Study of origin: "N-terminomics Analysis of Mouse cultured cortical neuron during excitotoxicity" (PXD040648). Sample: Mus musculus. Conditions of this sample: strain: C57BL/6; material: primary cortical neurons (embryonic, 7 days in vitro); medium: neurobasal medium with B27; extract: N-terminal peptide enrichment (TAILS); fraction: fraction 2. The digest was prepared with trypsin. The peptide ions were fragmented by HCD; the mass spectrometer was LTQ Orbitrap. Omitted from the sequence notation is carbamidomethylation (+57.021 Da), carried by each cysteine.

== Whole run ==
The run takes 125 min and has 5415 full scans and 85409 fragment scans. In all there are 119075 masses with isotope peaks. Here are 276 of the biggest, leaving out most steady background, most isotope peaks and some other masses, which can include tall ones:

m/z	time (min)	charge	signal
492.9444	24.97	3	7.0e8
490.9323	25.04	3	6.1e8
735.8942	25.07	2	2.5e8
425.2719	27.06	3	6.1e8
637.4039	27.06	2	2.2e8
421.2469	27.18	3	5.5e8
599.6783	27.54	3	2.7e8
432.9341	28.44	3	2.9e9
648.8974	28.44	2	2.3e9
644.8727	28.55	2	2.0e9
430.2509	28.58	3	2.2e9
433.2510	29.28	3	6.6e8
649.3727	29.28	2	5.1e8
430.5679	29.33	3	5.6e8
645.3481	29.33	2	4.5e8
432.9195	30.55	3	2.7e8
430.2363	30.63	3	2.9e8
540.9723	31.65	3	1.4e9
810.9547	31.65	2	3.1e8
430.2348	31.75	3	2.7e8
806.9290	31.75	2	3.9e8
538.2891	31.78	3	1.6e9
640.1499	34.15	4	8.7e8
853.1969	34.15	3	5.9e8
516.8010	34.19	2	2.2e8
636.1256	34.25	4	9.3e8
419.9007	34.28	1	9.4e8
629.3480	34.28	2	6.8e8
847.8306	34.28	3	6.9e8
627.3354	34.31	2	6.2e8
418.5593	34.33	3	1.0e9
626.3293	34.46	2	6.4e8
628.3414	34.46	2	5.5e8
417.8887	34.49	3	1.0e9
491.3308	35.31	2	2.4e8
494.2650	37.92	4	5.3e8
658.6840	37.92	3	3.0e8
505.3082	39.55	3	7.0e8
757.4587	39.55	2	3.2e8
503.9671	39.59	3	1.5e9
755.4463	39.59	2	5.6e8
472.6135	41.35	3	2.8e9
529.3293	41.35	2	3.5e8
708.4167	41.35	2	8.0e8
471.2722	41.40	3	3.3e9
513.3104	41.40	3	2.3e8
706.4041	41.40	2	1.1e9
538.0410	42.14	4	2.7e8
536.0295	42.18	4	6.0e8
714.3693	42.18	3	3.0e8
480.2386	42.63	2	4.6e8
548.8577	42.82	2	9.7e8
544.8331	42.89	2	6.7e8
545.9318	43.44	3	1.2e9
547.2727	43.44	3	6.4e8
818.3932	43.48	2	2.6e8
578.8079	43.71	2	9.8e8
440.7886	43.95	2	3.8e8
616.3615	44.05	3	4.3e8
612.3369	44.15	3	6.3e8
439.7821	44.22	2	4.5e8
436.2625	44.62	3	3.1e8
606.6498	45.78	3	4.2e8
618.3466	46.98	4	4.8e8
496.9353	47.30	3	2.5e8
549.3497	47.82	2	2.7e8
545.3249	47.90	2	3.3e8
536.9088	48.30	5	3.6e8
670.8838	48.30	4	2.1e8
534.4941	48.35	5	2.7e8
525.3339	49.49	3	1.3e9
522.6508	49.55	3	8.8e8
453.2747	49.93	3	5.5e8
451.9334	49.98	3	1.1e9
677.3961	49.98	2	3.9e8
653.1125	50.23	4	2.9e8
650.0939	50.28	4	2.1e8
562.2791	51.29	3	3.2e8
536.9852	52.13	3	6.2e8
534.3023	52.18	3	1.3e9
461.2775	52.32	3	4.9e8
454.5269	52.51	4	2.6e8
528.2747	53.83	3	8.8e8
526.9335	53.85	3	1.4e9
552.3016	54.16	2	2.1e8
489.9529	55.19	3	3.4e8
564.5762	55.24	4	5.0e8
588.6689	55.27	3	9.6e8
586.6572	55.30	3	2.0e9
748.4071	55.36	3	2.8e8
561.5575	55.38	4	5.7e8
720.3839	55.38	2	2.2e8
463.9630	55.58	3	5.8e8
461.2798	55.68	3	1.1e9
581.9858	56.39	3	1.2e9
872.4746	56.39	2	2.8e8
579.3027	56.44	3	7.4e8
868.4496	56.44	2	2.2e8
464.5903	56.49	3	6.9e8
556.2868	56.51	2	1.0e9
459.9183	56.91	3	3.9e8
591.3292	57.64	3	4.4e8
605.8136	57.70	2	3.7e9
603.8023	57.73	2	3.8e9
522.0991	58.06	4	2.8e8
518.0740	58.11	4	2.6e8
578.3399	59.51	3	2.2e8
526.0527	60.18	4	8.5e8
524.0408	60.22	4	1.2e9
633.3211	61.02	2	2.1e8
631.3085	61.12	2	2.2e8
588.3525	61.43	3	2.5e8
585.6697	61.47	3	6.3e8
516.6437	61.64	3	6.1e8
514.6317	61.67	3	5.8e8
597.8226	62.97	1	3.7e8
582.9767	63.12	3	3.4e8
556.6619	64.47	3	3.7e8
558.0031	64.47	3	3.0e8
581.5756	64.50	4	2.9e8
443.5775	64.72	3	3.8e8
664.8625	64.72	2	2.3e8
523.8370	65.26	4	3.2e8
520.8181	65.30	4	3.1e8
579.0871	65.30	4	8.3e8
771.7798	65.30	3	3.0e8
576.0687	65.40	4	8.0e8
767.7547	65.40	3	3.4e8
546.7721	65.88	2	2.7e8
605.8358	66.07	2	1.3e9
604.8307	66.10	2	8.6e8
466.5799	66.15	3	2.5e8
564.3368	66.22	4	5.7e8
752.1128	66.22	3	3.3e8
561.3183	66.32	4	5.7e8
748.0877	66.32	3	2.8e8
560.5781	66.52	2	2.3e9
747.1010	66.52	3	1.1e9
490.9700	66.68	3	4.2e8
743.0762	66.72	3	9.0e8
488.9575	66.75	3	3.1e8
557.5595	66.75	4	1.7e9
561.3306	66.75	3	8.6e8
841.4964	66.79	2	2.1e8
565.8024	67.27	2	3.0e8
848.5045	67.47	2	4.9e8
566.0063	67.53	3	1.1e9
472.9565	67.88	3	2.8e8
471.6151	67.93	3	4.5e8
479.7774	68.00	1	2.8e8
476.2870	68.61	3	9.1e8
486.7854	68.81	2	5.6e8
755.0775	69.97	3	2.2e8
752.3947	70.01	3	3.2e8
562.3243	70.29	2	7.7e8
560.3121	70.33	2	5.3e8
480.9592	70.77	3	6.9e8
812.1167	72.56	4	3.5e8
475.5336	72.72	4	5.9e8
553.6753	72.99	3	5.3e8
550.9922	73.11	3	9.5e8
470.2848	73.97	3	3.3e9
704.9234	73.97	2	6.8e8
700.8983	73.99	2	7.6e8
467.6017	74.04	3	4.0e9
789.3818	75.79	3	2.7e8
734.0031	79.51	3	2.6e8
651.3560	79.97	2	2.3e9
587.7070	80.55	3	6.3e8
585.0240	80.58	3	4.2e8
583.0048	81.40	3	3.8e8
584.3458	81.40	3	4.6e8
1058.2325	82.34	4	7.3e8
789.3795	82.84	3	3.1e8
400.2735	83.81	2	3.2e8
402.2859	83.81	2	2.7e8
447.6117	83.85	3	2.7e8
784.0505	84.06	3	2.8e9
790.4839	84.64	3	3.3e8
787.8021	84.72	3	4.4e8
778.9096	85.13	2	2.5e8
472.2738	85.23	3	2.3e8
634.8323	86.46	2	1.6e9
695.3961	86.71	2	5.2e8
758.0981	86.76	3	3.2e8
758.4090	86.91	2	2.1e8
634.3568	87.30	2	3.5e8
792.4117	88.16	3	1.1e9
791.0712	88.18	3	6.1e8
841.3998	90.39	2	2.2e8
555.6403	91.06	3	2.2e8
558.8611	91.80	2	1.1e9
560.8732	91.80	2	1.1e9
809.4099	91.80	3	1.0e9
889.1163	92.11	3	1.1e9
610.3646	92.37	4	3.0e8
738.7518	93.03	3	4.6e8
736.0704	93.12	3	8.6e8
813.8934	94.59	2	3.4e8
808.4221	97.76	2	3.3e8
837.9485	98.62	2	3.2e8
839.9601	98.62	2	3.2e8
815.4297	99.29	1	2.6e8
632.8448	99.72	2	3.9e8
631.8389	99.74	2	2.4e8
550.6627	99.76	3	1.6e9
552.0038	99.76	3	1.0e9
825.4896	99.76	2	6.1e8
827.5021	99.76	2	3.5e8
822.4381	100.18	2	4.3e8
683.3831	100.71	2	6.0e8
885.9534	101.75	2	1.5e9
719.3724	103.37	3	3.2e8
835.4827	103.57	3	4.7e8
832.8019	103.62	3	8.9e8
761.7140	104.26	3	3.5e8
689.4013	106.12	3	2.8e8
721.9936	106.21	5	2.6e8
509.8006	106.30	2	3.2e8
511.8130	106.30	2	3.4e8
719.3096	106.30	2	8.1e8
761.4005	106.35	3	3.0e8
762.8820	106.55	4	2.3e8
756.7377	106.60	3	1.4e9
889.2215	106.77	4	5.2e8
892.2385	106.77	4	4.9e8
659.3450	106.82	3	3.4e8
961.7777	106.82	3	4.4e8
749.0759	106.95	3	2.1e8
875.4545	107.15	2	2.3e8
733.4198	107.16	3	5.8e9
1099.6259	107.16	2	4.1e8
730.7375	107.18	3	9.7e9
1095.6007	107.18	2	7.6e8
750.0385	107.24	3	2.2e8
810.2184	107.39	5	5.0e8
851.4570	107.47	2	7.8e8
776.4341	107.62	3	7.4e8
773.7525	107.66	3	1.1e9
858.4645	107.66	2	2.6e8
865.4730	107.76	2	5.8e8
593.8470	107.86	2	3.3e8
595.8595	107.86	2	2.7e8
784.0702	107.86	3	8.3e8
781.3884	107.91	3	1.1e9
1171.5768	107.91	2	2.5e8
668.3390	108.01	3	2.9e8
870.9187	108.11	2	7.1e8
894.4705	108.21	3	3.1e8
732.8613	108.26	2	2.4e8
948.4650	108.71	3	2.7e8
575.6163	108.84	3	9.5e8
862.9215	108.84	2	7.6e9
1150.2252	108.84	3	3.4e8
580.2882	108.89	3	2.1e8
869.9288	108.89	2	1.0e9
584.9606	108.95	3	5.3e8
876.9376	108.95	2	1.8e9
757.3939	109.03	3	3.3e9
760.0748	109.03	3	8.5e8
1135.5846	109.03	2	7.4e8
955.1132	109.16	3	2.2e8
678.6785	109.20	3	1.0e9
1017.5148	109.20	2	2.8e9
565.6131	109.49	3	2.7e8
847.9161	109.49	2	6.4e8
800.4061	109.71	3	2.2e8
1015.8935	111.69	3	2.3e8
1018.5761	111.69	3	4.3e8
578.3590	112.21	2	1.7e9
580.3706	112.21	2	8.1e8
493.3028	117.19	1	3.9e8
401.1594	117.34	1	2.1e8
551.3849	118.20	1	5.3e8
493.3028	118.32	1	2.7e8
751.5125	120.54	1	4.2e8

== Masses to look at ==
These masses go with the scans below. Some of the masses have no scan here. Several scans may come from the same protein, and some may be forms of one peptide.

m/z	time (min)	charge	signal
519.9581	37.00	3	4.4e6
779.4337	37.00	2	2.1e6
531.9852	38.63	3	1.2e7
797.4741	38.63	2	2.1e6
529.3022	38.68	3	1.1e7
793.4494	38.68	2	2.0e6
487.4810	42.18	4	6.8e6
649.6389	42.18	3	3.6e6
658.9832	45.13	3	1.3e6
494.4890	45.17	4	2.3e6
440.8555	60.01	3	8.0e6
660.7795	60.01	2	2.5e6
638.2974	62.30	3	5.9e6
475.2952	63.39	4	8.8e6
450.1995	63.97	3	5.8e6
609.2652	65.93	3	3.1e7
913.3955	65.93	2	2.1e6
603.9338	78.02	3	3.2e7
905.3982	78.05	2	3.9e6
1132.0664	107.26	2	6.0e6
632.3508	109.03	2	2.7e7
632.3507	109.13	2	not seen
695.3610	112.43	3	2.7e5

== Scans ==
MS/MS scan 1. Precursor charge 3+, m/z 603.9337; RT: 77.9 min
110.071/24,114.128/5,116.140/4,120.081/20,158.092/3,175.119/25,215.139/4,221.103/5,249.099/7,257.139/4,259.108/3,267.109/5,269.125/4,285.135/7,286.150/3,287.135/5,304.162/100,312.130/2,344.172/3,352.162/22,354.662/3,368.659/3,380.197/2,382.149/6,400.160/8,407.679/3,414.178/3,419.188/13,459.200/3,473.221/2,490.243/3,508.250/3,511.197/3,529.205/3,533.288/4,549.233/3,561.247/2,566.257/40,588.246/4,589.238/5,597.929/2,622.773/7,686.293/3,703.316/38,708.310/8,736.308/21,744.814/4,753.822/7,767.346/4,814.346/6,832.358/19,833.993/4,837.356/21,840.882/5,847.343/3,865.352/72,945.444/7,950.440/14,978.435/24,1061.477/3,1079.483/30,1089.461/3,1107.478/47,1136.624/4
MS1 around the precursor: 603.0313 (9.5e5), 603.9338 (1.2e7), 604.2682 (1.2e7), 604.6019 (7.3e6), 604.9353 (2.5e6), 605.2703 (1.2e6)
Candidate peptides:
- [+42.0106]-SFGRDMELEHFDER | secure, 99%
Ions assigned: immonium H = 110.071; immonium F = 120.081; y1-NH3 = 158.092; y1 = 175.119; EH-H2O internal = 249.099; HF-CO internal = 257.139; b2-H2O = 259.108; EH internal = 267.109; HF internal = 285.135; y2-H2O = 286.150; y2-NH3 = 287.135; y2 = 304.162; y5++ = 352.162; b6++ = 368.659; HFD internal = 400.160; y6-H2O++ = 407.679; EHF internal = 414.178; y3 = 419.188; y7++ = 473.221; b4 = 490.243; EHFD internal = 529.205; y4-NH3 = 549.233; y4 = 566.257; b5-NH3 = 588.246; precursor-H2O+++ = 597.929; b10++ = 622.773; y5-NH3 = 686.293; y5 = 703.316; a6 = 708.310; b6 = 736.308; b12-H2O++ = 744.814; b12++ = 753.822; y12++ = 767.346; y6-H2O = 814.346; y6 = 832.358; a7 = 837.356; y13++ = 840.882; b7-H2O = 847.343; b7 = 865.352; y7 = 945.444; a8 = 950.440; b8 = 978.435; a9 = 1079.483; b9-H2O = 1089.461; b9 = 1107.478

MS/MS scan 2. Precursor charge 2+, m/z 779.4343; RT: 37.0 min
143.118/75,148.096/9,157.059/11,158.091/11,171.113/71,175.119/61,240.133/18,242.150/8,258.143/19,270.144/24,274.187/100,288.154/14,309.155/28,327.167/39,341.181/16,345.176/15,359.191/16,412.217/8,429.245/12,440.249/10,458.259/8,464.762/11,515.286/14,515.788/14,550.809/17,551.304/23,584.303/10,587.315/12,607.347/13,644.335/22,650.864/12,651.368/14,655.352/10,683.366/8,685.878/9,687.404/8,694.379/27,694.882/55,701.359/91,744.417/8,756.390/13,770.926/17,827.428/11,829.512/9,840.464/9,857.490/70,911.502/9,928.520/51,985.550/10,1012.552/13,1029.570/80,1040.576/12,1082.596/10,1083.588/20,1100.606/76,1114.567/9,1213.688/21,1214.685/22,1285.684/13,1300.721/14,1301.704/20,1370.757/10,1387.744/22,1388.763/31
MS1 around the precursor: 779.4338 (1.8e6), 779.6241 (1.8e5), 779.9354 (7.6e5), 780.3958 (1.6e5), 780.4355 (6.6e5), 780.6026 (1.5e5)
Candidate peptides:
- AVSSLATAK[+28.0313]GGPSEVR | probable, 90%
Ions assigned: a2 = 143.118; y1-NH3 = 158.091; b2 = 171.113; y1 = 175.119; b3-H2O = 240.133; b3 = 258.143; SSL-H2O internal = 270.144; y2 = 274.187; SSL internal = 288.154; b4-H2O = 327.167; b4 = 345.176; SSLA internal = 359.191; y8++ = 429.245; b5-H2O = 440.249; b5 = 458.259; y9++ = 464.762; y10++ = 515.286; y10++ M+1 = 515.788; y11++ = 550.809; y5 = 587.315; y12++ = 607.347; y6 = 644.335; y13++ = 650.864; y13++ M+1 = 651.368; b8-H2O = 683.366; y14++ = 694.379; y7 = 701.359; precursor-NH3++ = 770.926; y8-NH3 = 840.464; y8 = 857.490; y9-NH3 = 911.502; y9 = 928.520; y10 = 1029.570; y11-H2O = 1082.596; y11-NH3 = 1083.588; y11 = 1100.606; y12 = 1213.688; y12 M+1 = 1214.685; y13 = 1300.721; y14 = 1387.744

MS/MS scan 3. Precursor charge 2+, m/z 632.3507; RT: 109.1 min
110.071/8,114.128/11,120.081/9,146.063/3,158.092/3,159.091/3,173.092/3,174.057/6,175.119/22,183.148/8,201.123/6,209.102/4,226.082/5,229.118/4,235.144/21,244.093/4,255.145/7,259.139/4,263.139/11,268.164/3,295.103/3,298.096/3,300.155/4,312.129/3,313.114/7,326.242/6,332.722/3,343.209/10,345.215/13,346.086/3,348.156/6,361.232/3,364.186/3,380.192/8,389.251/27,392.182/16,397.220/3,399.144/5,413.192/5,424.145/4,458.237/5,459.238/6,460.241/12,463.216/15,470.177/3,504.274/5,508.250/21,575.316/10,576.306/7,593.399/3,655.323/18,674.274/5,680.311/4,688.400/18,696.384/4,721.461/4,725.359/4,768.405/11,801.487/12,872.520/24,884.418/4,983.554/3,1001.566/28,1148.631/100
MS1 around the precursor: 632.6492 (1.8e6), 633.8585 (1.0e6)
Candidate peptides:
- [+28.0313]-SFEALLADLTR | probable, 90%
Ions assigned: immonium F = 120.081; y1-NH3 = 158.092; y1 = 175.119; DL-CO internal = 201.123; DL internal = 229.118; a2 = 235.144; y2-NH3 = 259.139; b2 = 263.139; LAD internal = 300.155; FEA internal = 348.156; a3 = 364.186; y3 = 389.251; b3 = 392.182; b4 = 463.216; y4 = 504.274; y5 = 575.316; b5 = 576.306; y6 = 688.400; y7 = 801.487; y8 = 872.520; y9-H2O = 983.554; y9 = 1001.566; y10 = 1148.631

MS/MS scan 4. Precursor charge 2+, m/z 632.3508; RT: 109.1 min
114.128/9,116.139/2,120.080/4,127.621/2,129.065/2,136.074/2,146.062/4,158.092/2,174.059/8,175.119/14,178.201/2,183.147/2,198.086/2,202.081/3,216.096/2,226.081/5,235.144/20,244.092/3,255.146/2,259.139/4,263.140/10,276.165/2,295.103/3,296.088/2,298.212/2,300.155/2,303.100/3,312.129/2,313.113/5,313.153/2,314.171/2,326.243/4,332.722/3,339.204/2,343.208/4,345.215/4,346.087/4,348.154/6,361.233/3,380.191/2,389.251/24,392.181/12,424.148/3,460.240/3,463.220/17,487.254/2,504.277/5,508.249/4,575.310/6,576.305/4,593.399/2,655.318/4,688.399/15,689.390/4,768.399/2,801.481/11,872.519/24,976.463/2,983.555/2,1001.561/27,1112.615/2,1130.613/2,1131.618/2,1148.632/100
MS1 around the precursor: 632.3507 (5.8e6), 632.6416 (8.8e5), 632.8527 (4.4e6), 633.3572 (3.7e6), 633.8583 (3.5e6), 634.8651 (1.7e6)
Same precursor as scan 3 and at about the same time. The peaks in common include scan 3's y3, y4, y5, y6, y7, y8, y9 and y10.
Candidate peptides:
- [+28.0313]-SFEALLADLTR | probable, 90%
Ions assigned: immonium F = 120.080; y1-NH3 = 158.092; y1 = 175.119; a2 = 235.144; y2-NH3 = 259.139; b2 = 263.140; y2 = 276.165; ALL internal = 298.212; LAD internal = 300.155; EAL internal = 314.171; FEA internal = 348.154; y3 = 389.251; b3 = 392.181; b4 = 463.220; y4-NH3 = 487.254; y4 = 504.277; y5 = 575.310; b5 = 576.305; y6 = 688.399; b6 = 689.390; y7 = 801.481; y8 = 872.519; y9-H2O = 983.555; y9 = 1001.561; y10-H2O = 1130.613; y10-H2O M+1 = 1131.618; y10 = 1148.632

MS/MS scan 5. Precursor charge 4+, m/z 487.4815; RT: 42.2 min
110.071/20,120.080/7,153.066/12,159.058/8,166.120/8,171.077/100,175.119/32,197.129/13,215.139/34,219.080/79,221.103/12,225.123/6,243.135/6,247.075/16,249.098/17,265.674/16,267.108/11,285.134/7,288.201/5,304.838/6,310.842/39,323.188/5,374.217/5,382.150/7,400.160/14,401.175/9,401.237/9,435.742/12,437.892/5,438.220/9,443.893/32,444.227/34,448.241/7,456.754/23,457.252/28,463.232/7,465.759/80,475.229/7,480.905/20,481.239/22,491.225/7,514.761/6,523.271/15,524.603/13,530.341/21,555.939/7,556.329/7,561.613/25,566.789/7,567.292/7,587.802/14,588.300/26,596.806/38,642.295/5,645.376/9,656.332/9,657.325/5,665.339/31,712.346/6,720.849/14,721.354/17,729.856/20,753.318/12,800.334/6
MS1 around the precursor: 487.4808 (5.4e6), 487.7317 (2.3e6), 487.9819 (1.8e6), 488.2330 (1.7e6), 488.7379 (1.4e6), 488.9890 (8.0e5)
Candidate peptides:
- DMELEHFDERDK[+28.0313]AQR | probable, 90%
Ions assigned: immonium H = 110.071; immonium F = 120.080; y1 = 175.119; EL-CO internal = 215.139; a2 = 219.080; EL-H2O internal = 225.123; EL internal = 243.135; b2 = 247.075; EH-H2O internal = 249.098; y4++ = 265.674; EH internal = 267.108; HF internal = 285.134; y7+++ = 310.842; y5++ = 323.188; y3 = 374.217; HFD internal = 400.160; DER internal = 401.175; y6++ = 401.237; y10+++ = 443.893; y10+++ M+1 = 444.227; y7-H2O++ = 456.754; y7++ = 465.759; y8-NH3++ = 514.761; y8++ = 523.271; y12+++ = 524.603; y4 = 530.341; y9-H2O++ = 587.802; y9-NH3++ = 588.300; y9++ = 596.806; y10-H2O++ = 656.332; y10++ = 665.339; y11-H2O++ = 720.849; y11-H2O++ M+1 = 721.354; y11++ = 729.856

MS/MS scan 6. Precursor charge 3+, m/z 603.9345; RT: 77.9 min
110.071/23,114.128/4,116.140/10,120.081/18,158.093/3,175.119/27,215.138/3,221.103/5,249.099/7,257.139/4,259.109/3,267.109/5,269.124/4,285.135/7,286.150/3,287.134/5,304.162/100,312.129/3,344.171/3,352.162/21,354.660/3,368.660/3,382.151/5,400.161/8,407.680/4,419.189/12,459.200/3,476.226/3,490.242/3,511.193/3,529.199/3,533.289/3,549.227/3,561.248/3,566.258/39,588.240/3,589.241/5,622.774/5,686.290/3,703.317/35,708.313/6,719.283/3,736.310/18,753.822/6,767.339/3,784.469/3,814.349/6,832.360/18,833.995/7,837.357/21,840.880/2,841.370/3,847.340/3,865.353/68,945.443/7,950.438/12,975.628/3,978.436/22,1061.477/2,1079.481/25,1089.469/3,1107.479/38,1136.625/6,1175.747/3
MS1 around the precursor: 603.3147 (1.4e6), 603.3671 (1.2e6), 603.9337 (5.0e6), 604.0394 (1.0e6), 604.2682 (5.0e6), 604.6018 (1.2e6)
Same precursor as scan 1 and at about the same time. Recurring here: that scan's y3, y4, y5, y5++, y6, y7, y12++ and y13++.
Candidate peptides:
- [+42.0106]-SFGRDMELEHFDER | secure, 99%
Ions assigned: immonium H = 110.071; immonium F = 120.081; y1-NH3 = 158.093; y1 = 175.119; EH-H2O internal = 249.099; HF-CO internal = 257.139; b2-H2O = 259.109; EH internal = 267.109; HF internal = 285.135; y2-H2O = 286.150; y2-NH3 = 287.134; y2 = 304.162; y5++ = 352.162; b6++ = 368.660; HFD internal = 400.161; y6-H2O++ = 407.680; y3 = 419.189; FGRD internal = 476.226; b4 = 490.242; y4-NH3 = 549.227; y4 = 566.258; b5-NH3 = 588.240; b10++ = 622.774; y5-NH3 = 686.290; y5 = 703.317; a6 = 708.313; b6-NH3 = 719.283; b6 = 736.310; b12++ = 753.822; y12++ = 767.339; y6-H2O = 814.349; y6 = 832.360; a7 = 837.357; y13++ = 840.880; b7-H2O = 847.340; b7 = 865.353; y7 = 945.443; a8 = 950.438; b8 = 978.436; a9 = 1079.481; b9-H2O = 1089.469; b9 = 1107.479

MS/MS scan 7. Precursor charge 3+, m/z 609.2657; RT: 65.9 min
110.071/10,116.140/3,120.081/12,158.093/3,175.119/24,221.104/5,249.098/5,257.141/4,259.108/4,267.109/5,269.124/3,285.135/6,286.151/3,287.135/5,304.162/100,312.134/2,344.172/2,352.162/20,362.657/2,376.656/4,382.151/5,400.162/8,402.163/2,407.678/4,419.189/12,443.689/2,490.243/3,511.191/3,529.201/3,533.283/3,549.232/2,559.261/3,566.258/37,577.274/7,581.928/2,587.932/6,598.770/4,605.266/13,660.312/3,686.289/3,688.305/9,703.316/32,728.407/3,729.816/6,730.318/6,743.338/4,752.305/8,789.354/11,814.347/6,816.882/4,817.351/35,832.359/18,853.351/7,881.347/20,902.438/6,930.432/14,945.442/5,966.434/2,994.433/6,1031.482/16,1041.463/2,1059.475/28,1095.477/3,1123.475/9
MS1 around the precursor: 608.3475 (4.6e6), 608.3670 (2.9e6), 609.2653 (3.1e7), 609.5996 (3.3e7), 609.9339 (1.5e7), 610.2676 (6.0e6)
Relative to scan 6, the neutral mass is about 15.99 Da heavier. The peaks in common include scan 6's y1, y2, y3, y4, y5, y5++, y6 and y7. Moved by the same mass, divided by the ion's charge: scan 6's b6 to 752.305, b6++ to 376.656, b7 to 881.347, b8 to 994.433, b9 to 1123.475.
Candidate peptides:
- [+42.0106]-SFGRDM[+15.9949]ELEHFDER | secure, 99%
Ions assigned: immonium H = 110.071; immonium F = 120.081; y1-NH3 = 158.093; y1 = 175.119; EH-H2O internal = 249.098; HF-CO internal = 257.141; b2-H2O = 259.108; EH internal = 267.109; HF internal = 285.135; y2-H2O = 286.151; y2-NH3 = 287.135; y2 = 304.162; y5++ = 352.162; b6++ = 376.656; HFD internal = 400.162; y3-NH3 = 402.163; y6-H2O++ = 407.678; y3 = 419.189; b4 = 490.243; EHFD internal = 529.201; y4-NH3 = 549.232; y4 = 566.258; a5 = 577.274; precursor-CH4SO+++ = 587.932; b5 = 605.266; y5-NH3 = 686.289; b6-CH4SO = 688.305; y5 = 703.316; b6 = 752.305; y6-H2O = 814.347; b7-CH4SO = 817.351; y6 = 832.359; a7 = 853.351; b7 = 881.347; b8-CH4SO = 930.432; y7 = 945.442; a8 = 966.434; b8 = 994.433; b9-CH4SO = 1059.475; a9 = 1095.477; b9 = 1123.475

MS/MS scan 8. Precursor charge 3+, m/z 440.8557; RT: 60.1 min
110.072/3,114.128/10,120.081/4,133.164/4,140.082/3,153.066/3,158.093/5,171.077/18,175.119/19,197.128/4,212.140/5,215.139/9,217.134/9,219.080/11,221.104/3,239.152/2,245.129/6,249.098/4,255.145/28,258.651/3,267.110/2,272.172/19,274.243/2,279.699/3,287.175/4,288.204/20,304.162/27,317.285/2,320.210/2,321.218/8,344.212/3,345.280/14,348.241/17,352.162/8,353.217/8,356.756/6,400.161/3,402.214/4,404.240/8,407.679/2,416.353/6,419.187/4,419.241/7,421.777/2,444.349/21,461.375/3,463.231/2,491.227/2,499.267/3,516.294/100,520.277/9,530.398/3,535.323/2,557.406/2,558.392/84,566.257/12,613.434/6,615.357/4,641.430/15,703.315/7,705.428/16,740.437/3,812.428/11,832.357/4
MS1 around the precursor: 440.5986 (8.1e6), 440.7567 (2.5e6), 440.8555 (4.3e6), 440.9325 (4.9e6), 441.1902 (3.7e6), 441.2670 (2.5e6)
Against scan 1, the neutral mass is about 489.23 Da lighter. The peaks in common include that scan's y1, y2, y3, y4, y5, y5++ and y6.
Candidate peptides:
- DMELEHFDER | secure, 99%
Ions assigned: immonium H = 110.072; immonium F = 120.081; y1-NH3 = 158.093; y1 = 175.119; a2 = 219.080; y2 = 304.162; y5++ = 352.162; y6-H2O++ = 407.679; y3 = 419.187; y4 = 566.257; y5 = 703.315; y6 = 832.357

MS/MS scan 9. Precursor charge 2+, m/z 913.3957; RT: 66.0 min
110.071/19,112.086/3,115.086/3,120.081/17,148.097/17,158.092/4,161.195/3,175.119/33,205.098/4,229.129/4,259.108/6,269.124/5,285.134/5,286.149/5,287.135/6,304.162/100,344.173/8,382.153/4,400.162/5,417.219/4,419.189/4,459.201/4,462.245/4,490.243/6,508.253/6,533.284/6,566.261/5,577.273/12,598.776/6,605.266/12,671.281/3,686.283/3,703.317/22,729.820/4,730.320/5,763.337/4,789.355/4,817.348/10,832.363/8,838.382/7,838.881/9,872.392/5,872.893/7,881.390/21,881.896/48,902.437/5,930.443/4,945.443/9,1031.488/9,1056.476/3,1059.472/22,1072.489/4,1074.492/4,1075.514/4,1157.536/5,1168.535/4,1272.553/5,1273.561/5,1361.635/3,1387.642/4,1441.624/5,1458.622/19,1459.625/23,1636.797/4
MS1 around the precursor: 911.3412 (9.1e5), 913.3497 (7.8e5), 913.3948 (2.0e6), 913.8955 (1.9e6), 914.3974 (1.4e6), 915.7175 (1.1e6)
The same neutral mass as scan 7, in a different charge state and at about the same time. The peaks in common include scan 7's b5, y1, y2, y3, y4, y5, y6 and y7.
Candidate peptides:
- [+42.0106]-SFGRDM[+15.9949]ELEHFDER | secure, 99%
Ions assigned: immonium H = 110.071; immonium R-NH3 = 112.086; immonium F = 120.081; y1-NH3 = 158.092; y1 = 175.119; FG internal = 205.098; b2-H2O = 259.108; HF internal = 285.134; y2-H2O = 286.149; y2-NH3 = 287.135; y2 = 304.162; HFD internal = 400.162; y3 = 419.189; a4 = 462.245; b4 = 490.243; y4 = 566.261; a5 = 577.273; b5 = 605.266; y5-NH3 = 686.283; y5 = 703.317; b7-CH4SO = 817.348; y6 = 832.363; y7 = 945.443; y8-H2O = 1056.476; b9-CH4SO = 1059.472; y8 = 1074.492; y10-CH4SO = 1272.553; y10-CH4SO M+1 = 1273.561; b12-CH4SO = 1458.622; b12-CH4SO M+1 = 1459.625

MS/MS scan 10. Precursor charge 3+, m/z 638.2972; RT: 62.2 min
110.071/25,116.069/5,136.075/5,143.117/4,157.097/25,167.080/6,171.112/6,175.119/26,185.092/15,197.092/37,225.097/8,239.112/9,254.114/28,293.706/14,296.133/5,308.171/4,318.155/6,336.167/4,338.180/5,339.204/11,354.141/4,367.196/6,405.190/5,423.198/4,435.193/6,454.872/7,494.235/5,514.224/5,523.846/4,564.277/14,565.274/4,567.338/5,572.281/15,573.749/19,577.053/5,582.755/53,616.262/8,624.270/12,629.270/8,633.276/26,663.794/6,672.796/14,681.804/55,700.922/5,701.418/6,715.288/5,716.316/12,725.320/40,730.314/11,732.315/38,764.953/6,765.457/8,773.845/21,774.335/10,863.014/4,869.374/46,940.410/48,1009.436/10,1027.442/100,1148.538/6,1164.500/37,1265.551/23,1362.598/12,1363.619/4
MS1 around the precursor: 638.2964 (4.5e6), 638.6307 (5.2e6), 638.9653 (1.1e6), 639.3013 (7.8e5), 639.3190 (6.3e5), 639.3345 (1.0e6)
Candidate peptides:
- VN[-17.0265]GLPSPTHSAHCSFYR | favoured, 75%
Ions assigned: immonium H = 110.071; immonium Y = 136.075; GL-CO internal = 143.117; PS-CO internal = 157.097; PS-H2O internal = 167.080; GL internal = 171.112; y1 = 175.119; PS internal = 185.092; b2 = 197.092; HS internal = 225.097; TH internal = 239.112; b3 = 254.114; HSA internal = 296.133; PTH-H2O internal = 318.155; PTH internal = 336.167; y2 = 338.180; a4 = 339.204; b4 = 367.196; SPTH internal = 423.198; y6++ = 435.193; PTHSA internal = 494.235; y8++ = 514.224; y4 = 572.281; y9-H2O++ = 573.749; y9++ = 582.755; y10-H2O++ = 624.270; y10++ = 633.276; y11-H2O++ = 672.796; y11++ = 681.804; y5-NH3 = 715.288; y12-H2O++ = 716.316; y12++ = 725.320; y5 = 732.315; y13++ = 773.845; y6 = 869.374; y7 = 940.410; y8-H2O = 1009.436; y8 = 1027.442; y9 = 1164.500; y10 = 1265.551; y11 = 1362.598

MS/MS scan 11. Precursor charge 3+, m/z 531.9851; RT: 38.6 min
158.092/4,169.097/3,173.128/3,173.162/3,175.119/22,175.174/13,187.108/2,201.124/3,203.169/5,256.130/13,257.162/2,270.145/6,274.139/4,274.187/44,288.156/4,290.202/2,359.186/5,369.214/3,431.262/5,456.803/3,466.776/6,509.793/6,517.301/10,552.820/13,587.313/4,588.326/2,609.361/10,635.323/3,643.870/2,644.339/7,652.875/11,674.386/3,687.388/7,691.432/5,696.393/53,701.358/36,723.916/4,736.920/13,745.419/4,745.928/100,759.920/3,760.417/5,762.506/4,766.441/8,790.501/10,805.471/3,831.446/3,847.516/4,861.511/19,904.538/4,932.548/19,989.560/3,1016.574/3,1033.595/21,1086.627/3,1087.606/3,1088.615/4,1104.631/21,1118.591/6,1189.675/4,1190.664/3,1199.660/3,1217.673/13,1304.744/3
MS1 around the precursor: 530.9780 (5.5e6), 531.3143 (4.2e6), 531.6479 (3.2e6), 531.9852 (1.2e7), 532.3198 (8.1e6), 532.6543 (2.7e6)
Against scan 2, this peptide measures about 36.08 Da heavier. Recurring here: that scan's y1, y2, y5, y6 and y7.
Candidate peptides:
- [+32.0564]-AVSSLATAK[+32.0564]GGPSEVR | probable, 90%
Ions assigned: y1-NH3 = 158.092; VS-H2O internal = 169.097; SL-CO internal = 173.128; y1 = 175.119; a2 = 175.174; VS internal = 187.108; SL internal = 201.124; b2 = 203.169; VSS-H2O internal = 256.130; y2-NH3 = 257.162; SSL-H2O internal = 270.145; VSS internal = 274.139; y2 = 274.187; SSL internal = 288.156; b3 = 290.202; y8++ = 431.262; y9++ = 466.776; y10++ = 517.301; y11++ = 552.820; y5 = 587.313; y12++ = 609.361; y13-H2O++ = 643.870; y6 = 644.339; y13++ = 652.875; y14-H2O++ = 687.388; y14++ = 696.393; y7 = 701.358; y15-H2O++ = 736.920; y15++ = 745.928; y8 = 861.511; y9 = 932.548; y10-NH3 = 1016.574; y10 = 1033.595; y11-H2O = 1086.627; y11-NH3 = 1087.606; y11-NH3 M+1 = 1088.615; y11 = 1104.631; y13 = 1304.744

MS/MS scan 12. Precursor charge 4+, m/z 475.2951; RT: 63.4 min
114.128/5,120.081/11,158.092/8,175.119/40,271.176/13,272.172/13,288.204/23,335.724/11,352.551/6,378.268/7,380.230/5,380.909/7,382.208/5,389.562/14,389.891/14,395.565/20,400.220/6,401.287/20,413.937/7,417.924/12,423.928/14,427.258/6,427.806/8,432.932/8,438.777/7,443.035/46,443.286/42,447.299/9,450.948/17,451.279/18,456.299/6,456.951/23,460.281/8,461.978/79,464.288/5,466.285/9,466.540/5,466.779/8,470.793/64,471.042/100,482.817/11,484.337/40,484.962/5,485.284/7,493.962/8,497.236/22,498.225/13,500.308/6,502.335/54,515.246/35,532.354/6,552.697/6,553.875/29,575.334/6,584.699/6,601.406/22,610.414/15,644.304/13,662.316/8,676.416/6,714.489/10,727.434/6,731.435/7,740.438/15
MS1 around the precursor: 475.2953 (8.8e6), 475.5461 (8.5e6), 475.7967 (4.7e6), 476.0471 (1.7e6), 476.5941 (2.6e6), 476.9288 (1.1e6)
Candidate peptides:
- ENK[+28.0313]DFIRPK[+28.0313]LVTIIR | probable, 85%
Ions assigned: immonium F = 120.081; y1-NH3 = 158.092; y1 = 175.119; y2-NH3 = 271.176; y2 = 288.204; b3-H2O = 382.208; b9+++ = 395.565; b3 = 400.220; y3 = 401.287; y14++++ = 443.035; y14++++ M+1 = 443.286; y11+++ = 461.978; b11+++ = 466.285; precursor-H2O++++ = 470.793; precursor-NH3++++ = 471.042; y8++ = 484.337; b4-H2O = 497.236; b4-NH3 = 498.225; y4 = 502.335; b4 = 515.246; y9-NH3++ = 553.875; y5 = 601.406; y10-NH3++ = 610.414; b5-H2O = 644.304; b5 = 662.316; y6 = 714.489; b12-H2O++ = 740.438

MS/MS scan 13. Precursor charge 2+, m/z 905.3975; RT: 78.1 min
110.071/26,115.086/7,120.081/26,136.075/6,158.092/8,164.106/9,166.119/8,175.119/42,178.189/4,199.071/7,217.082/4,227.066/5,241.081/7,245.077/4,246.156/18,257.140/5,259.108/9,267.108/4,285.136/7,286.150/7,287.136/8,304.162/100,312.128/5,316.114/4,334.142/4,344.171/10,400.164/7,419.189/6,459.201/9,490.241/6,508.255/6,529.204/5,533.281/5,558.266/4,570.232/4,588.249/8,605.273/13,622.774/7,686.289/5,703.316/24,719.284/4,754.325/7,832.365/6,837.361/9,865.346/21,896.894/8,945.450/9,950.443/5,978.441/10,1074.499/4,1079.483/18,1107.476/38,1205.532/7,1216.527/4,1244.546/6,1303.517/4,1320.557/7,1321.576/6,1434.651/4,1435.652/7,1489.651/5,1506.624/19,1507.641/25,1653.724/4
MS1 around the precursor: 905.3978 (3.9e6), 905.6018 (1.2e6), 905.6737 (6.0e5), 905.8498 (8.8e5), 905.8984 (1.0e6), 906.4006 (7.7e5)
The same neutral mass as scan 1, at another charge and at about the same time. Recurring here: that scan's b9, b10++, y1, y2, y3, y5, y6 and y7.
Candidate peptides:
- [+42.0106]-SFGRDMELEHFDER | secure, 99%
Ions assigned: immonium H = 110.071; immonium F = 120.081; y1-NH3 = 158.092; y1 = 175.119; DE-CO internal = 217.082; DE-H2O internal = 227.066; DE internal = 245.077; HF-CO internal = 257.140; b2-H2O = 259.108; EH internal = 267.108; HF internal = 285.136; y2-H2O = 286.150; y2-NH3 = 287.136; y2 = 304.162; b3 = 334.142; HFD internal = 400.164; y3 = 419.189; b4 = 490.241; EHFD internal = 529.204; b5-NH3 = 588.249; b5 = 605.273; b10++ = 622.774; y5-NH3 = 686.289; y5 = 703.316; b6-NH3 = 719.284; y6 = 832.365; a7 = 837.361; b7 = 865.346; precursor-NH3++ = 896.894; y7 = 945.450; a8 = 950.443; b8 = 978.441; y8 = 1074.499; a9 = 1079.483; b9 = 1107.476; y9 = 1205.532; b10 = 1244.546; y10-NH3 = 1303.517; y10 = 1320.557; b12 = 1506.624

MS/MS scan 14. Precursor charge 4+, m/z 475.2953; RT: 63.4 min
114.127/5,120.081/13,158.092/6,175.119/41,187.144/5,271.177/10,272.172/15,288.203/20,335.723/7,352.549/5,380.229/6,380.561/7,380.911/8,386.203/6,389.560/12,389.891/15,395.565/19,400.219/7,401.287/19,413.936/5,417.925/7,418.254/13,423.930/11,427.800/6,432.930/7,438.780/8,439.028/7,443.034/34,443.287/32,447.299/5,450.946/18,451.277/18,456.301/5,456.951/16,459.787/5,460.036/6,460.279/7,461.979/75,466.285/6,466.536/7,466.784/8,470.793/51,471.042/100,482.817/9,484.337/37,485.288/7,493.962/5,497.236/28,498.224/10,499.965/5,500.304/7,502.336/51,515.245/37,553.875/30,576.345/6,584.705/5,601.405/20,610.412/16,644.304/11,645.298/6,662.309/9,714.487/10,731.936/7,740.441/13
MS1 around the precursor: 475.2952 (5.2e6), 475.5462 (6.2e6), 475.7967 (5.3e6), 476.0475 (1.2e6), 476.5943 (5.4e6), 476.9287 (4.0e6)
Same precursor as scan 12 and at about the same time. Shared peaks include scan 12's y2, y3, y4, y5, y6, y8++, y11+++ and y14++++.
Candidate peptides:
- ENK[+28.0313]DFIRPK[+28.0313]LVTIIR | probable, 85%
Ions assigned: immonium F = 120.081; y1-NH3 = 158.092; y1 = 175.119; y2-NH3 = 271.177; y2 = 288.203; NK[+28.0313]D internal = 386.203; b9+++ = 395.565; b3 = 400.219; y3 = 401.287; y14++++ = 443.034; y14++++ M+1 = 443.287; y11+++ = 461.979; b11+++ = 466.285; precursor-H2O++++ = 470.793; precursor-NH3++++ = 471.042; y8++ = 484.337; b4-H2O = 497.236; b4-NH3 = 498.224; b12+++ = 499.965; b12+++ M+1 = 500.304; y4 = 502.336; b4 = 515.245; y9-NH3++ = 553.875; y5 = 601.405; y10-NH3++ = 610.412; b5-H2O = 644.304; b5 = 662.309; y6 = 714.487; b12-H2O++ = 740.441

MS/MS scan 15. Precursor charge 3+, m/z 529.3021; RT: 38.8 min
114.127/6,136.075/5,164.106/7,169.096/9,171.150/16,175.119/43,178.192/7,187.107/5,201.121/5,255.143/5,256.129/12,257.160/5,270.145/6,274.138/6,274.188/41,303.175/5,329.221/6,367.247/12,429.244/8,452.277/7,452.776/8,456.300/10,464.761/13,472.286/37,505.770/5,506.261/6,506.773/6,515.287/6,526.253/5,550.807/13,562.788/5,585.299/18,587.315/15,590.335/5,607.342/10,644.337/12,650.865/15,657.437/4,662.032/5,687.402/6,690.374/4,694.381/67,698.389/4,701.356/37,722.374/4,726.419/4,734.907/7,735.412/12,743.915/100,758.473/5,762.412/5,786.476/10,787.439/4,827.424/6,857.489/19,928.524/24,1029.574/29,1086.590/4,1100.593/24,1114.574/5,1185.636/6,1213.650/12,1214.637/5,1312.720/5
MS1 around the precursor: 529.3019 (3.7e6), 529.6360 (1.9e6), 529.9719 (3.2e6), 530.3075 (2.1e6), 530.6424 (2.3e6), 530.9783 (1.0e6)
Against scan 2, the neutral mass is about 28.03 Da heavier. The peaks in common include that scan's y9++, y10, y10++, y11, y11++, y12++, y13++ and y14++.
Candidate peptides:
- [+28.0313]-AVSSLATAK[+28.0313]GGPSEVR | probable, 90%
Ions assigned: VS-H2O internal = 169.096; a2 = 171.150; y1 = 175.119; VS internal = 187.107; SL internal = 201.121; VSS-H2O internal = 256.129; y2-NH3 = 257.160; VSS internal = 274.138; y2 = 274.188; TAK[+28.0313] internal = 329.221; y8++ = 429.244; y9++ = 464.761; y10-NH3++ = 506.773; y10++ = 515.287; y11++ = 550.807; y5 = 587.315; y12++ = 607.342; y6 = 644.337; y13++ = 650.865; y14++ = 694.381; y7 = 701.356; y15-H2O++ = 734.907; y15-NH3++ = 735.412; y15++ = 743.915; y8 = 857.489; y9 = 928.524; y10 = 1029.574; y11 = 1100.593; b14 = 1312.720

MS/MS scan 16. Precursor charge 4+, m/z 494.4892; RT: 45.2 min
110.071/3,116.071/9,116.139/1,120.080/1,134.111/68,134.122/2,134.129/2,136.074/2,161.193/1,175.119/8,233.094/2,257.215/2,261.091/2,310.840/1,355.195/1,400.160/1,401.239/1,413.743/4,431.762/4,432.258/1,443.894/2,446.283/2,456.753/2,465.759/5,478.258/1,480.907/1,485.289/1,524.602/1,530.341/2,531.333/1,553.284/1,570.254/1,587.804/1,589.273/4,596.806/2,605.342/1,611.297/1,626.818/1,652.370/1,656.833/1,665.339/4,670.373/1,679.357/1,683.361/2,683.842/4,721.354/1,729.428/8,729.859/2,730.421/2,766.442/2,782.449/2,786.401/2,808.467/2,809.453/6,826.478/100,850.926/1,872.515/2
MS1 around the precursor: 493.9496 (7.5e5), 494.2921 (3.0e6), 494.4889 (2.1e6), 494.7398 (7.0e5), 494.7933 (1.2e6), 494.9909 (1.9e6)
Compared with scan 5, this peptide measures about 28.03 Da heavier. Shared peaks include scan 5's y6++, y7++, y7+++, y9++, y10++, y10+++, y11++ and y12+++.
Candidate peptides:
- [+28.0313]-DMELEHFDERDK[+28.0313]AQR | probable, 90%
Ions assigned: immonium H = 110.071; a1 = 116.071; immonium F = 120.080; y1 = 175.119; y7+++ = 310.840; y6++ = 401.239; y10+++ = 443.894; y7-H2O++ = 456.753; y7++ = 465.759; y12+++ = 524.602; y4 = 530.341; y9-H2O++ = 587.804; y9++ = 596.806; y14+++ = 611.297; y10++ = 665.339; y11++ = 729.859; y12++ = 786.401; y13++ = 850.926

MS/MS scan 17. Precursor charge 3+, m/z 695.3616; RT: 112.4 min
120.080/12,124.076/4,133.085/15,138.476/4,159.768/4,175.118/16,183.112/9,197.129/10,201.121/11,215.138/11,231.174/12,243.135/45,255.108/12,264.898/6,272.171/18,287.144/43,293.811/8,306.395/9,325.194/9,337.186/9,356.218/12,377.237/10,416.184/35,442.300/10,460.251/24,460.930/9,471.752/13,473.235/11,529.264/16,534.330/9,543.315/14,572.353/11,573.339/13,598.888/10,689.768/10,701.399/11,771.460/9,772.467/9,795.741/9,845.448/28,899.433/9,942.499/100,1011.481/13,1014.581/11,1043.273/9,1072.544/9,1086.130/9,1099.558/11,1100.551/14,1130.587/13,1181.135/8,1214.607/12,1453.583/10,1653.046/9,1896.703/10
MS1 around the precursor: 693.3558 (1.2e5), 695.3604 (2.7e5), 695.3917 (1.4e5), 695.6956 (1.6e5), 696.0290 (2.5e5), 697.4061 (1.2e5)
Candidate peptides:
- [+42.0106]-MLELIEVNGTPGSQLSTPR | secure, 99%
Ions assigned: y1 = 175.118; LE-CO internal = 215.138; LE internal = 243.135; y2 = 272.171; b2 = 287.144; LEL internal = 356.218; b3 = 416.184; y4 = 460.251; y9++ = 471.752; b4 = 529.264; y5 = 573.339; y6 = 701.399; y8 = 845.448; y9 = 942.499; y11 = 1100.551; y12 = 1214.607

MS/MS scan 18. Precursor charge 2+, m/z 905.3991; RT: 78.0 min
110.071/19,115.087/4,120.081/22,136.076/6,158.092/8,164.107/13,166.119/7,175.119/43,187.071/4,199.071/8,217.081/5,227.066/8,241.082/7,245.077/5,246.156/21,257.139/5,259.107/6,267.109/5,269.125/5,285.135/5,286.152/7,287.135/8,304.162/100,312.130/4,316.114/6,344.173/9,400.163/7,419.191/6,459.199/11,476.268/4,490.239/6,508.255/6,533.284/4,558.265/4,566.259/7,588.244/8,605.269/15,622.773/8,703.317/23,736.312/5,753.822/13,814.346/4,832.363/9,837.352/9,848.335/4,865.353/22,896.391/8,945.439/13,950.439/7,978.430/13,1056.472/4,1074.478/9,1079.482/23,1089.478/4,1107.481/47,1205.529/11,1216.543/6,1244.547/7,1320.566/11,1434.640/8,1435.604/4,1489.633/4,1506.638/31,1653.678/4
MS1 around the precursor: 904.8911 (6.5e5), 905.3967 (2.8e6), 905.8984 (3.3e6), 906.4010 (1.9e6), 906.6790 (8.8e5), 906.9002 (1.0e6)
Same neutral mass as scan 6, at another charge and at about the same time. Recurring here: scan 6's b12++, y1, y2, y3, y4, y5, y6 and y7.
Candidate peptides:
- [+42.0106]-SFGRDMELEHFDER | secure, 99%
Ions assigned: immonium H = 110.071; immonium F = 120.081; y1-NH3 = 158.092; y1 = 175.119; DE-CO internal = 217.081; DE-H2O internal = 227.066; DE internal = 245.077; HF-CO internal = 257.139; b2-H2O = 259.107; EH internal = 267.109; HF internal = 285.135; y2-H2O = 286.152; y2-NH3 = 287.135; y2 = 304.162; HFD internal = 400.163; y3 = 419.191; b4 = 490.239; y4 = 566.259; b5-NH3 = 588.244; b5 = 605.269; b10++ = 622.773; y5 = 703.317; b6 = 736.312; b12++ = 753.822; y6-H2O = 814.346; y6 = 832.363; b7-NH3 = 848.335; b7 = 865.353; precursor-H2O++ = 896.391; y7 = 945.439; a8 = 950.439; b8 = 978.430; y8-H2O = 1056.472; y8 = 1074.478; a9 = 1079.482; b9-H2O = 1089.478; b9 = 1107.481; y9 = 1205.529; a10 = 1216.543; b10 = 1244.547; y10 = 1320.566; b12 = 1506.638

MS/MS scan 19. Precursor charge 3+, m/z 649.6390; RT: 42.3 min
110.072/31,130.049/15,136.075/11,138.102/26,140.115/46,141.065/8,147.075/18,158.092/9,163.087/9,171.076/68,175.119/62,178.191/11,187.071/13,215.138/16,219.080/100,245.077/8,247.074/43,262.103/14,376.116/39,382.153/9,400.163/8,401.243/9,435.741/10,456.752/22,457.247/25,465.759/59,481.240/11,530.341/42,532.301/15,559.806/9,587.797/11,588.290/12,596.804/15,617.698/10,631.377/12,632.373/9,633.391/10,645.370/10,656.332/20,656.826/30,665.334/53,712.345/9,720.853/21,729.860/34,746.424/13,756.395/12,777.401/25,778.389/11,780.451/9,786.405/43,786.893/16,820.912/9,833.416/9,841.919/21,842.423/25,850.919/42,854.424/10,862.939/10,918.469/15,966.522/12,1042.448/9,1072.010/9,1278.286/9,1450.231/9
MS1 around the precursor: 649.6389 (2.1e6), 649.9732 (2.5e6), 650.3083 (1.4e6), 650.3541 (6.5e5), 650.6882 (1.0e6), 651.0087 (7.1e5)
Same neutral mass as scan 5, in a different charge state and at about the same time. The peaks in common include that scan's b2, y1, y4, y6++, y7++, y9++, y10++ and y11++.
Candidate peptides:
- DMELEHFDERDK[+28.0313]AQR | probable, 85%
Ions assigned: immonium H = 110.072; y1-NH3 = 158.092; y1 = 175.119; a2 = 219.080; DE internal = 245.077; b2 = 247.074; b3 = 376.116; HFD internal = 400.163; y6++ = 401.243; y7-H2O++ = 456.752; y7-NH3++ = 457.247; y7++ = 465.759; y4 = 530.341; y9-H2O++ = 587.797; y9-NH3++ = 588.290; y9++ = 596.804; y5 = 645.370; y10-H2O++ = 656.332; y10-NH3++ = 656.826; y10++ = 665.334; y11-H2O++ = 720.853; y11++ = 729.860; y12-H2O++ = 777.401; y12++ = 786.405; y13-H2O++ = 841.919; y13-H2O++ M+1 = 842.423; y13++ = 850.919

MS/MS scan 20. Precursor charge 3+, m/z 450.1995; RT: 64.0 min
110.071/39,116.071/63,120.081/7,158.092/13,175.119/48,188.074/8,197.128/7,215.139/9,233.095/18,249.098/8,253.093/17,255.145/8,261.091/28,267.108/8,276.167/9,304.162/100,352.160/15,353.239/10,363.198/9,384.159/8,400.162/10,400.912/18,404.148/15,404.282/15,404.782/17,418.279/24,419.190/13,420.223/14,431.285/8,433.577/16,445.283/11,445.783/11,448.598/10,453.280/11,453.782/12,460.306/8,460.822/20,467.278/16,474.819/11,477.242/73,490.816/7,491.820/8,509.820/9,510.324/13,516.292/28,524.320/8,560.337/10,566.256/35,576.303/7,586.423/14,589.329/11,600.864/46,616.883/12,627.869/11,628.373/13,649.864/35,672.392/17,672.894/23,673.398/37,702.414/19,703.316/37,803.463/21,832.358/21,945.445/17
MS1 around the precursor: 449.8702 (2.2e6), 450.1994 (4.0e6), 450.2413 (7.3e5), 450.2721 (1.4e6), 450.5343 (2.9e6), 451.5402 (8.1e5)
Against scan 8, this peptide measures about 28.03 Da heavier. Recurring here: that scan's y1, y2, y3, y4, y5, y5++ and y6.
Candidate peptides:
- [+28.0313]-DMELEHFDER | probable, 90%
Ions assigned: immonium H = 110.071; a1 = 116.071; immonium F = 120.081; y1-NH3 = 158.092; y1 = 175.119; y2 = 304.162; y5++ = 352.160; HFD internal = 400.162; b3 = 404.148; y3 = 419.190; y4 = 566.256; y5 = 703.316; y6 = 832.358; y7 = 945.445

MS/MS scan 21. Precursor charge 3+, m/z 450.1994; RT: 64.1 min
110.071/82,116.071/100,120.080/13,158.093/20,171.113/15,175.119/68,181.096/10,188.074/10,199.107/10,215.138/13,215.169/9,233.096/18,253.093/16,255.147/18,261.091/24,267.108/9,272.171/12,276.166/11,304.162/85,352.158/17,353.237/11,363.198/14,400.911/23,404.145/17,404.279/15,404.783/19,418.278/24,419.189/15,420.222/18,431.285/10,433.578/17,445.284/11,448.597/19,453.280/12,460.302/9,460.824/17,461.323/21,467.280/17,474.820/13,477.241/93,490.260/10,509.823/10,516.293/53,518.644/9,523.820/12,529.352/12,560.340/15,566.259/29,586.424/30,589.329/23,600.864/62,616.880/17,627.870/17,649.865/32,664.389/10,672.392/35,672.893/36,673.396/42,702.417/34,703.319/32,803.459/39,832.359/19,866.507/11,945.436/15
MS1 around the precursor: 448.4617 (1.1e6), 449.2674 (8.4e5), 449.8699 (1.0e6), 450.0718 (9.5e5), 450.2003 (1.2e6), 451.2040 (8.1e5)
Candidate peptides: no peptide assigned

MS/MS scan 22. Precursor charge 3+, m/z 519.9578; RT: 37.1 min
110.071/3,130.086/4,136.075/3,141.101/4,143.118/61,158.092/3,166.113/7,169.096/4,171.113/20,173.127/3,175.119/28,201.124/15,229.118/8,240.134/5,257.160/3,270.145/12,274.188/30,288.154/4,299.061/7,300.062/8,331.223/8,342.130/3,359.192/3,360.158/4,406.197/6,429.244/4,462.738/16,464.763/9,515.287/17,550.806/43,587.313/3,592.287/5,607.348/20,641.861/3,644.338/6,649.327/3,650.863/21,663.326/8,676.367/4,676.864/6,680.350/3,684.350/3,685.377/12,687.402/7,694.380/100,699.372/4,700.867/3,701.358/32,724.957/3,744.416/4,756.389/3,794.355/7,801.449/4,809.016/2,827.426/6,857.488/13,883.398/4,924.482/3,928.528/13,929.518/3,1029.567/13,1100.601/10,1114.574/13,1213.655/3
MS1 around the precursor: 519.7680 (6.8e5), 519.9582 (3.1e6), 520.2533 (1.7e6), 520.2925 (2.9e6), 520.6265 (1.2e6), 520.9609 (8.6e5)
Same neutral mass as scan 2, in a different charge state and at about the same time. The peaks in common include scan 2's y9++, y10, y10++, y11, y11++, y12++, y13++ and y14++.
Candidate peptides:
- AVSSLATAK[+28.0313]GGPSEVR | probable, 90%
Ions assigned: a2 = 143.118; y1-NH3 = 158.092; b2 = 171.113; SL-CO internal = 173.127; y1 = 175.119; SL internal = 201.124; EV internal = 229.118; b3-H2O = 240.134; y2-NH3 = 257.160; SSL-H2O internal = 270.145; y2 = 274.188; SSL internal = 288.154; SSLA internal = 359.192; y8++ = 429.244; y9++ = 464.763; y10++ = 515.287; y11++ = 550.806; y5 = 587.313; y12++ = 607.348; y13-H2O++ = 641.861; y6 = 644.338; y13++ = 650.863; y14-H2O++ = 685.377; y14++ = 694.380; y7 = 701.358; y8 = 857.488; y9 = 928.528; y10 = 1029.567; y11 = 1100.601

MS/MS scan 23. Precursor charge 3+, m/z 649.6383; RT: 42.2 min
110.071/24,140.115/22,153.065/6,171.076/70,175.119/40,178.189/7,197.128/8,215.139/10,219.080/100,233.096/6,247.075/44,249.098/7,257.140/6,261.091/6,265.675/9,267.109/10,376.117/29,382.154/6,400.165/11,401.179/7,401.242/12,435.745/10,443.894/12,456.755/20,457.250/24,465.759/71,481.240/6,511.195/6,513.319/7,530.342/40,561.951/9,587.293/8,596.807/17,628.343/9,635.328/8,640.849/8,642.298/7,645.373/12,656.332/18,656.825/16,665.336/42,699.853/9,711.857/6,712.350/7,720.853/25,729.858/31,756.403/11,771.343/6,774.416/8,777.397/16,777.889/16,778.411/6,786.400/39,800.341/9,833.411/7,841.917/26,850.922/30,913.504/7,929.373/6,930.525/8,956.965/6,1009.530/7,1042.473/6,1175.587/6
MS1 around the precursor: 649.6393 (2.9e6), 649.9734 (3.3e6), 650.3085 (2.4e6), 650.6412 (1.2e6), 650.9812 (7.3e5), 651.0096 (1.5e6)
Same precursor as scan 19 and at about the same time. Shared peaks include that scan's y5, y6++, y7++, y9++, y10++, y11++, y12++ and y13++.
Candidate peptides:
- DMELEHFDERDK[+28.0313]AQR | probable, 85%
Ions assigned: immonium H = 110.071; y1 = 175.119; a2 = 219.080; ME-CO internal = 233.096; b2 = 247.075; EH-H2O internal = 249.098; ME internal = 261.091; y4++ = 265.675; EH internal = 267.109; b3 = 376.117; HFD internal = 400.165; DER internal = 401.179; y6++ = 401.242; y7-H2O++ = 456.755; y7-NH3++ = 457.250; y7++ = 465.759; y4-NH3 = 513.319; y4 = 530.342; y9++ = 596.807; y5-NH3 = 628.343; y5 = 645.373; y10-H2O++ = 656.332; y10-NH3++ = 656.825; y10++ = 665.336; y11-H2O++ = 720.853; y11++ = 729.858; y12-H2O++ = 777.397; y12-NH3++ = 777.889; y12++ = 786.400; y13-H2O++ = 841.917; y13++ = 850.922; y9-NH3 = 1175.587

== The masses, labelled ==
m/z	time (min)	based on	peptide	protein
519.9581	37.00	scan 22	AVSSLATAK[+28.0313]GGPSEVR	Dclk1
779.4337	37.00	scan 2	AVSSLATAK[+28.0313]GGPSEVR	Dclk1
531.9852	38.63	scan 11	[+32.0564]-AVSSLATAK[+32.0564]GGPSEVR	Dclk1
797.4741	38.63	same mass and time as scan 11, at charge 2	[+32.0564]-AVSSLATAK[+32.0564]GGPSEVR	Dclk1
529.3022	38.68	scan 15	[+28.0313]-AVSSLATAK[+28.0313]GGPSEVR	Dclk1
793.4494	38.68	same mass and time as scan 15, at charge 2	[+28.0313]-AVSSLATAK[+28.0313]GGPSEVR	Dclk1
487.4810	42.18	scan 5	DMELEHFDERDK[+28.0313]AQR	Dclk1
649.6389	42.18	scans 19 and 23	DMELEHFDERDK[+28.0313]AQR	Dclk1
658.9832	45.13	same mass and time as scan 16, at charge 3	[+28.0313]-DMELEHFDERDK[+28.0313]AQR	Dclk1
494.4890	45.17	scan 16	[+28.0313]-DMELEHFDERDK[+28.0313]AQR	Dclk1
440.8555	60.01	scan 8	DMELEHFDER	Dclk1
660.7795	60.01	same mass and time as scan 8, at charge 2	DMELEHFDER	Dclk1
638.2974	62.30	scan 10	VN[-17.0265]GLPSPTHSAHCSFYR (uncertain)	Dclk1, if the peptide is right
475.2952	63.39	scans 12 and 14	ENK[+28.0313]DFIRPK[+28.0313]LVTIIR	Dclk1
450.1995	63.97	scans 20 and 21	[+28.0313]-DMELEHFDER	Dclk1
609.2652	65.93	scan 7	[+42.0106]-SFGRDM[+15.9949]ELEHFDER	Dclk1
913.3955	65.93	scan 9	[+42.0106]-SFGRDM[+15.9949]ELEHFDER	Dclk1
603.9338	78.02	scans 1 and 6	[+42.0106]-SFGRDMELEHFDER	Dclk1
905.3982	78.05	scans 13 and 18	[+42.0106]-SFGRDMELEHFDER	Dclk1
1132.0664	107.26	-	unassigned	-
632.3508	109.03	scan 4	[+28.0313]-SFEALLADLTR	Dclk1
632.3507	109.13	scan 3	[+28.0313]-SFEALLADLTR	Dclk1
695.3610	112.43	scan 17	[+42.0106]-MLELIEVNGTPGSQLSTPR	a variant or close relative of Dclk1

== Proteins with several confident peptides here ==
- Scans 1, 2, 3, 4, 5, 6, 7, 8, 9, 11, 12, 13, 14, 15, 16, 17, 18, 19, 20, 22 and 23: 7 peptides of Serine/threonine-protein kinase DCLK1 (Dclk1, Q9JLM8) or of its close relatives. Scan 10 may belong here too.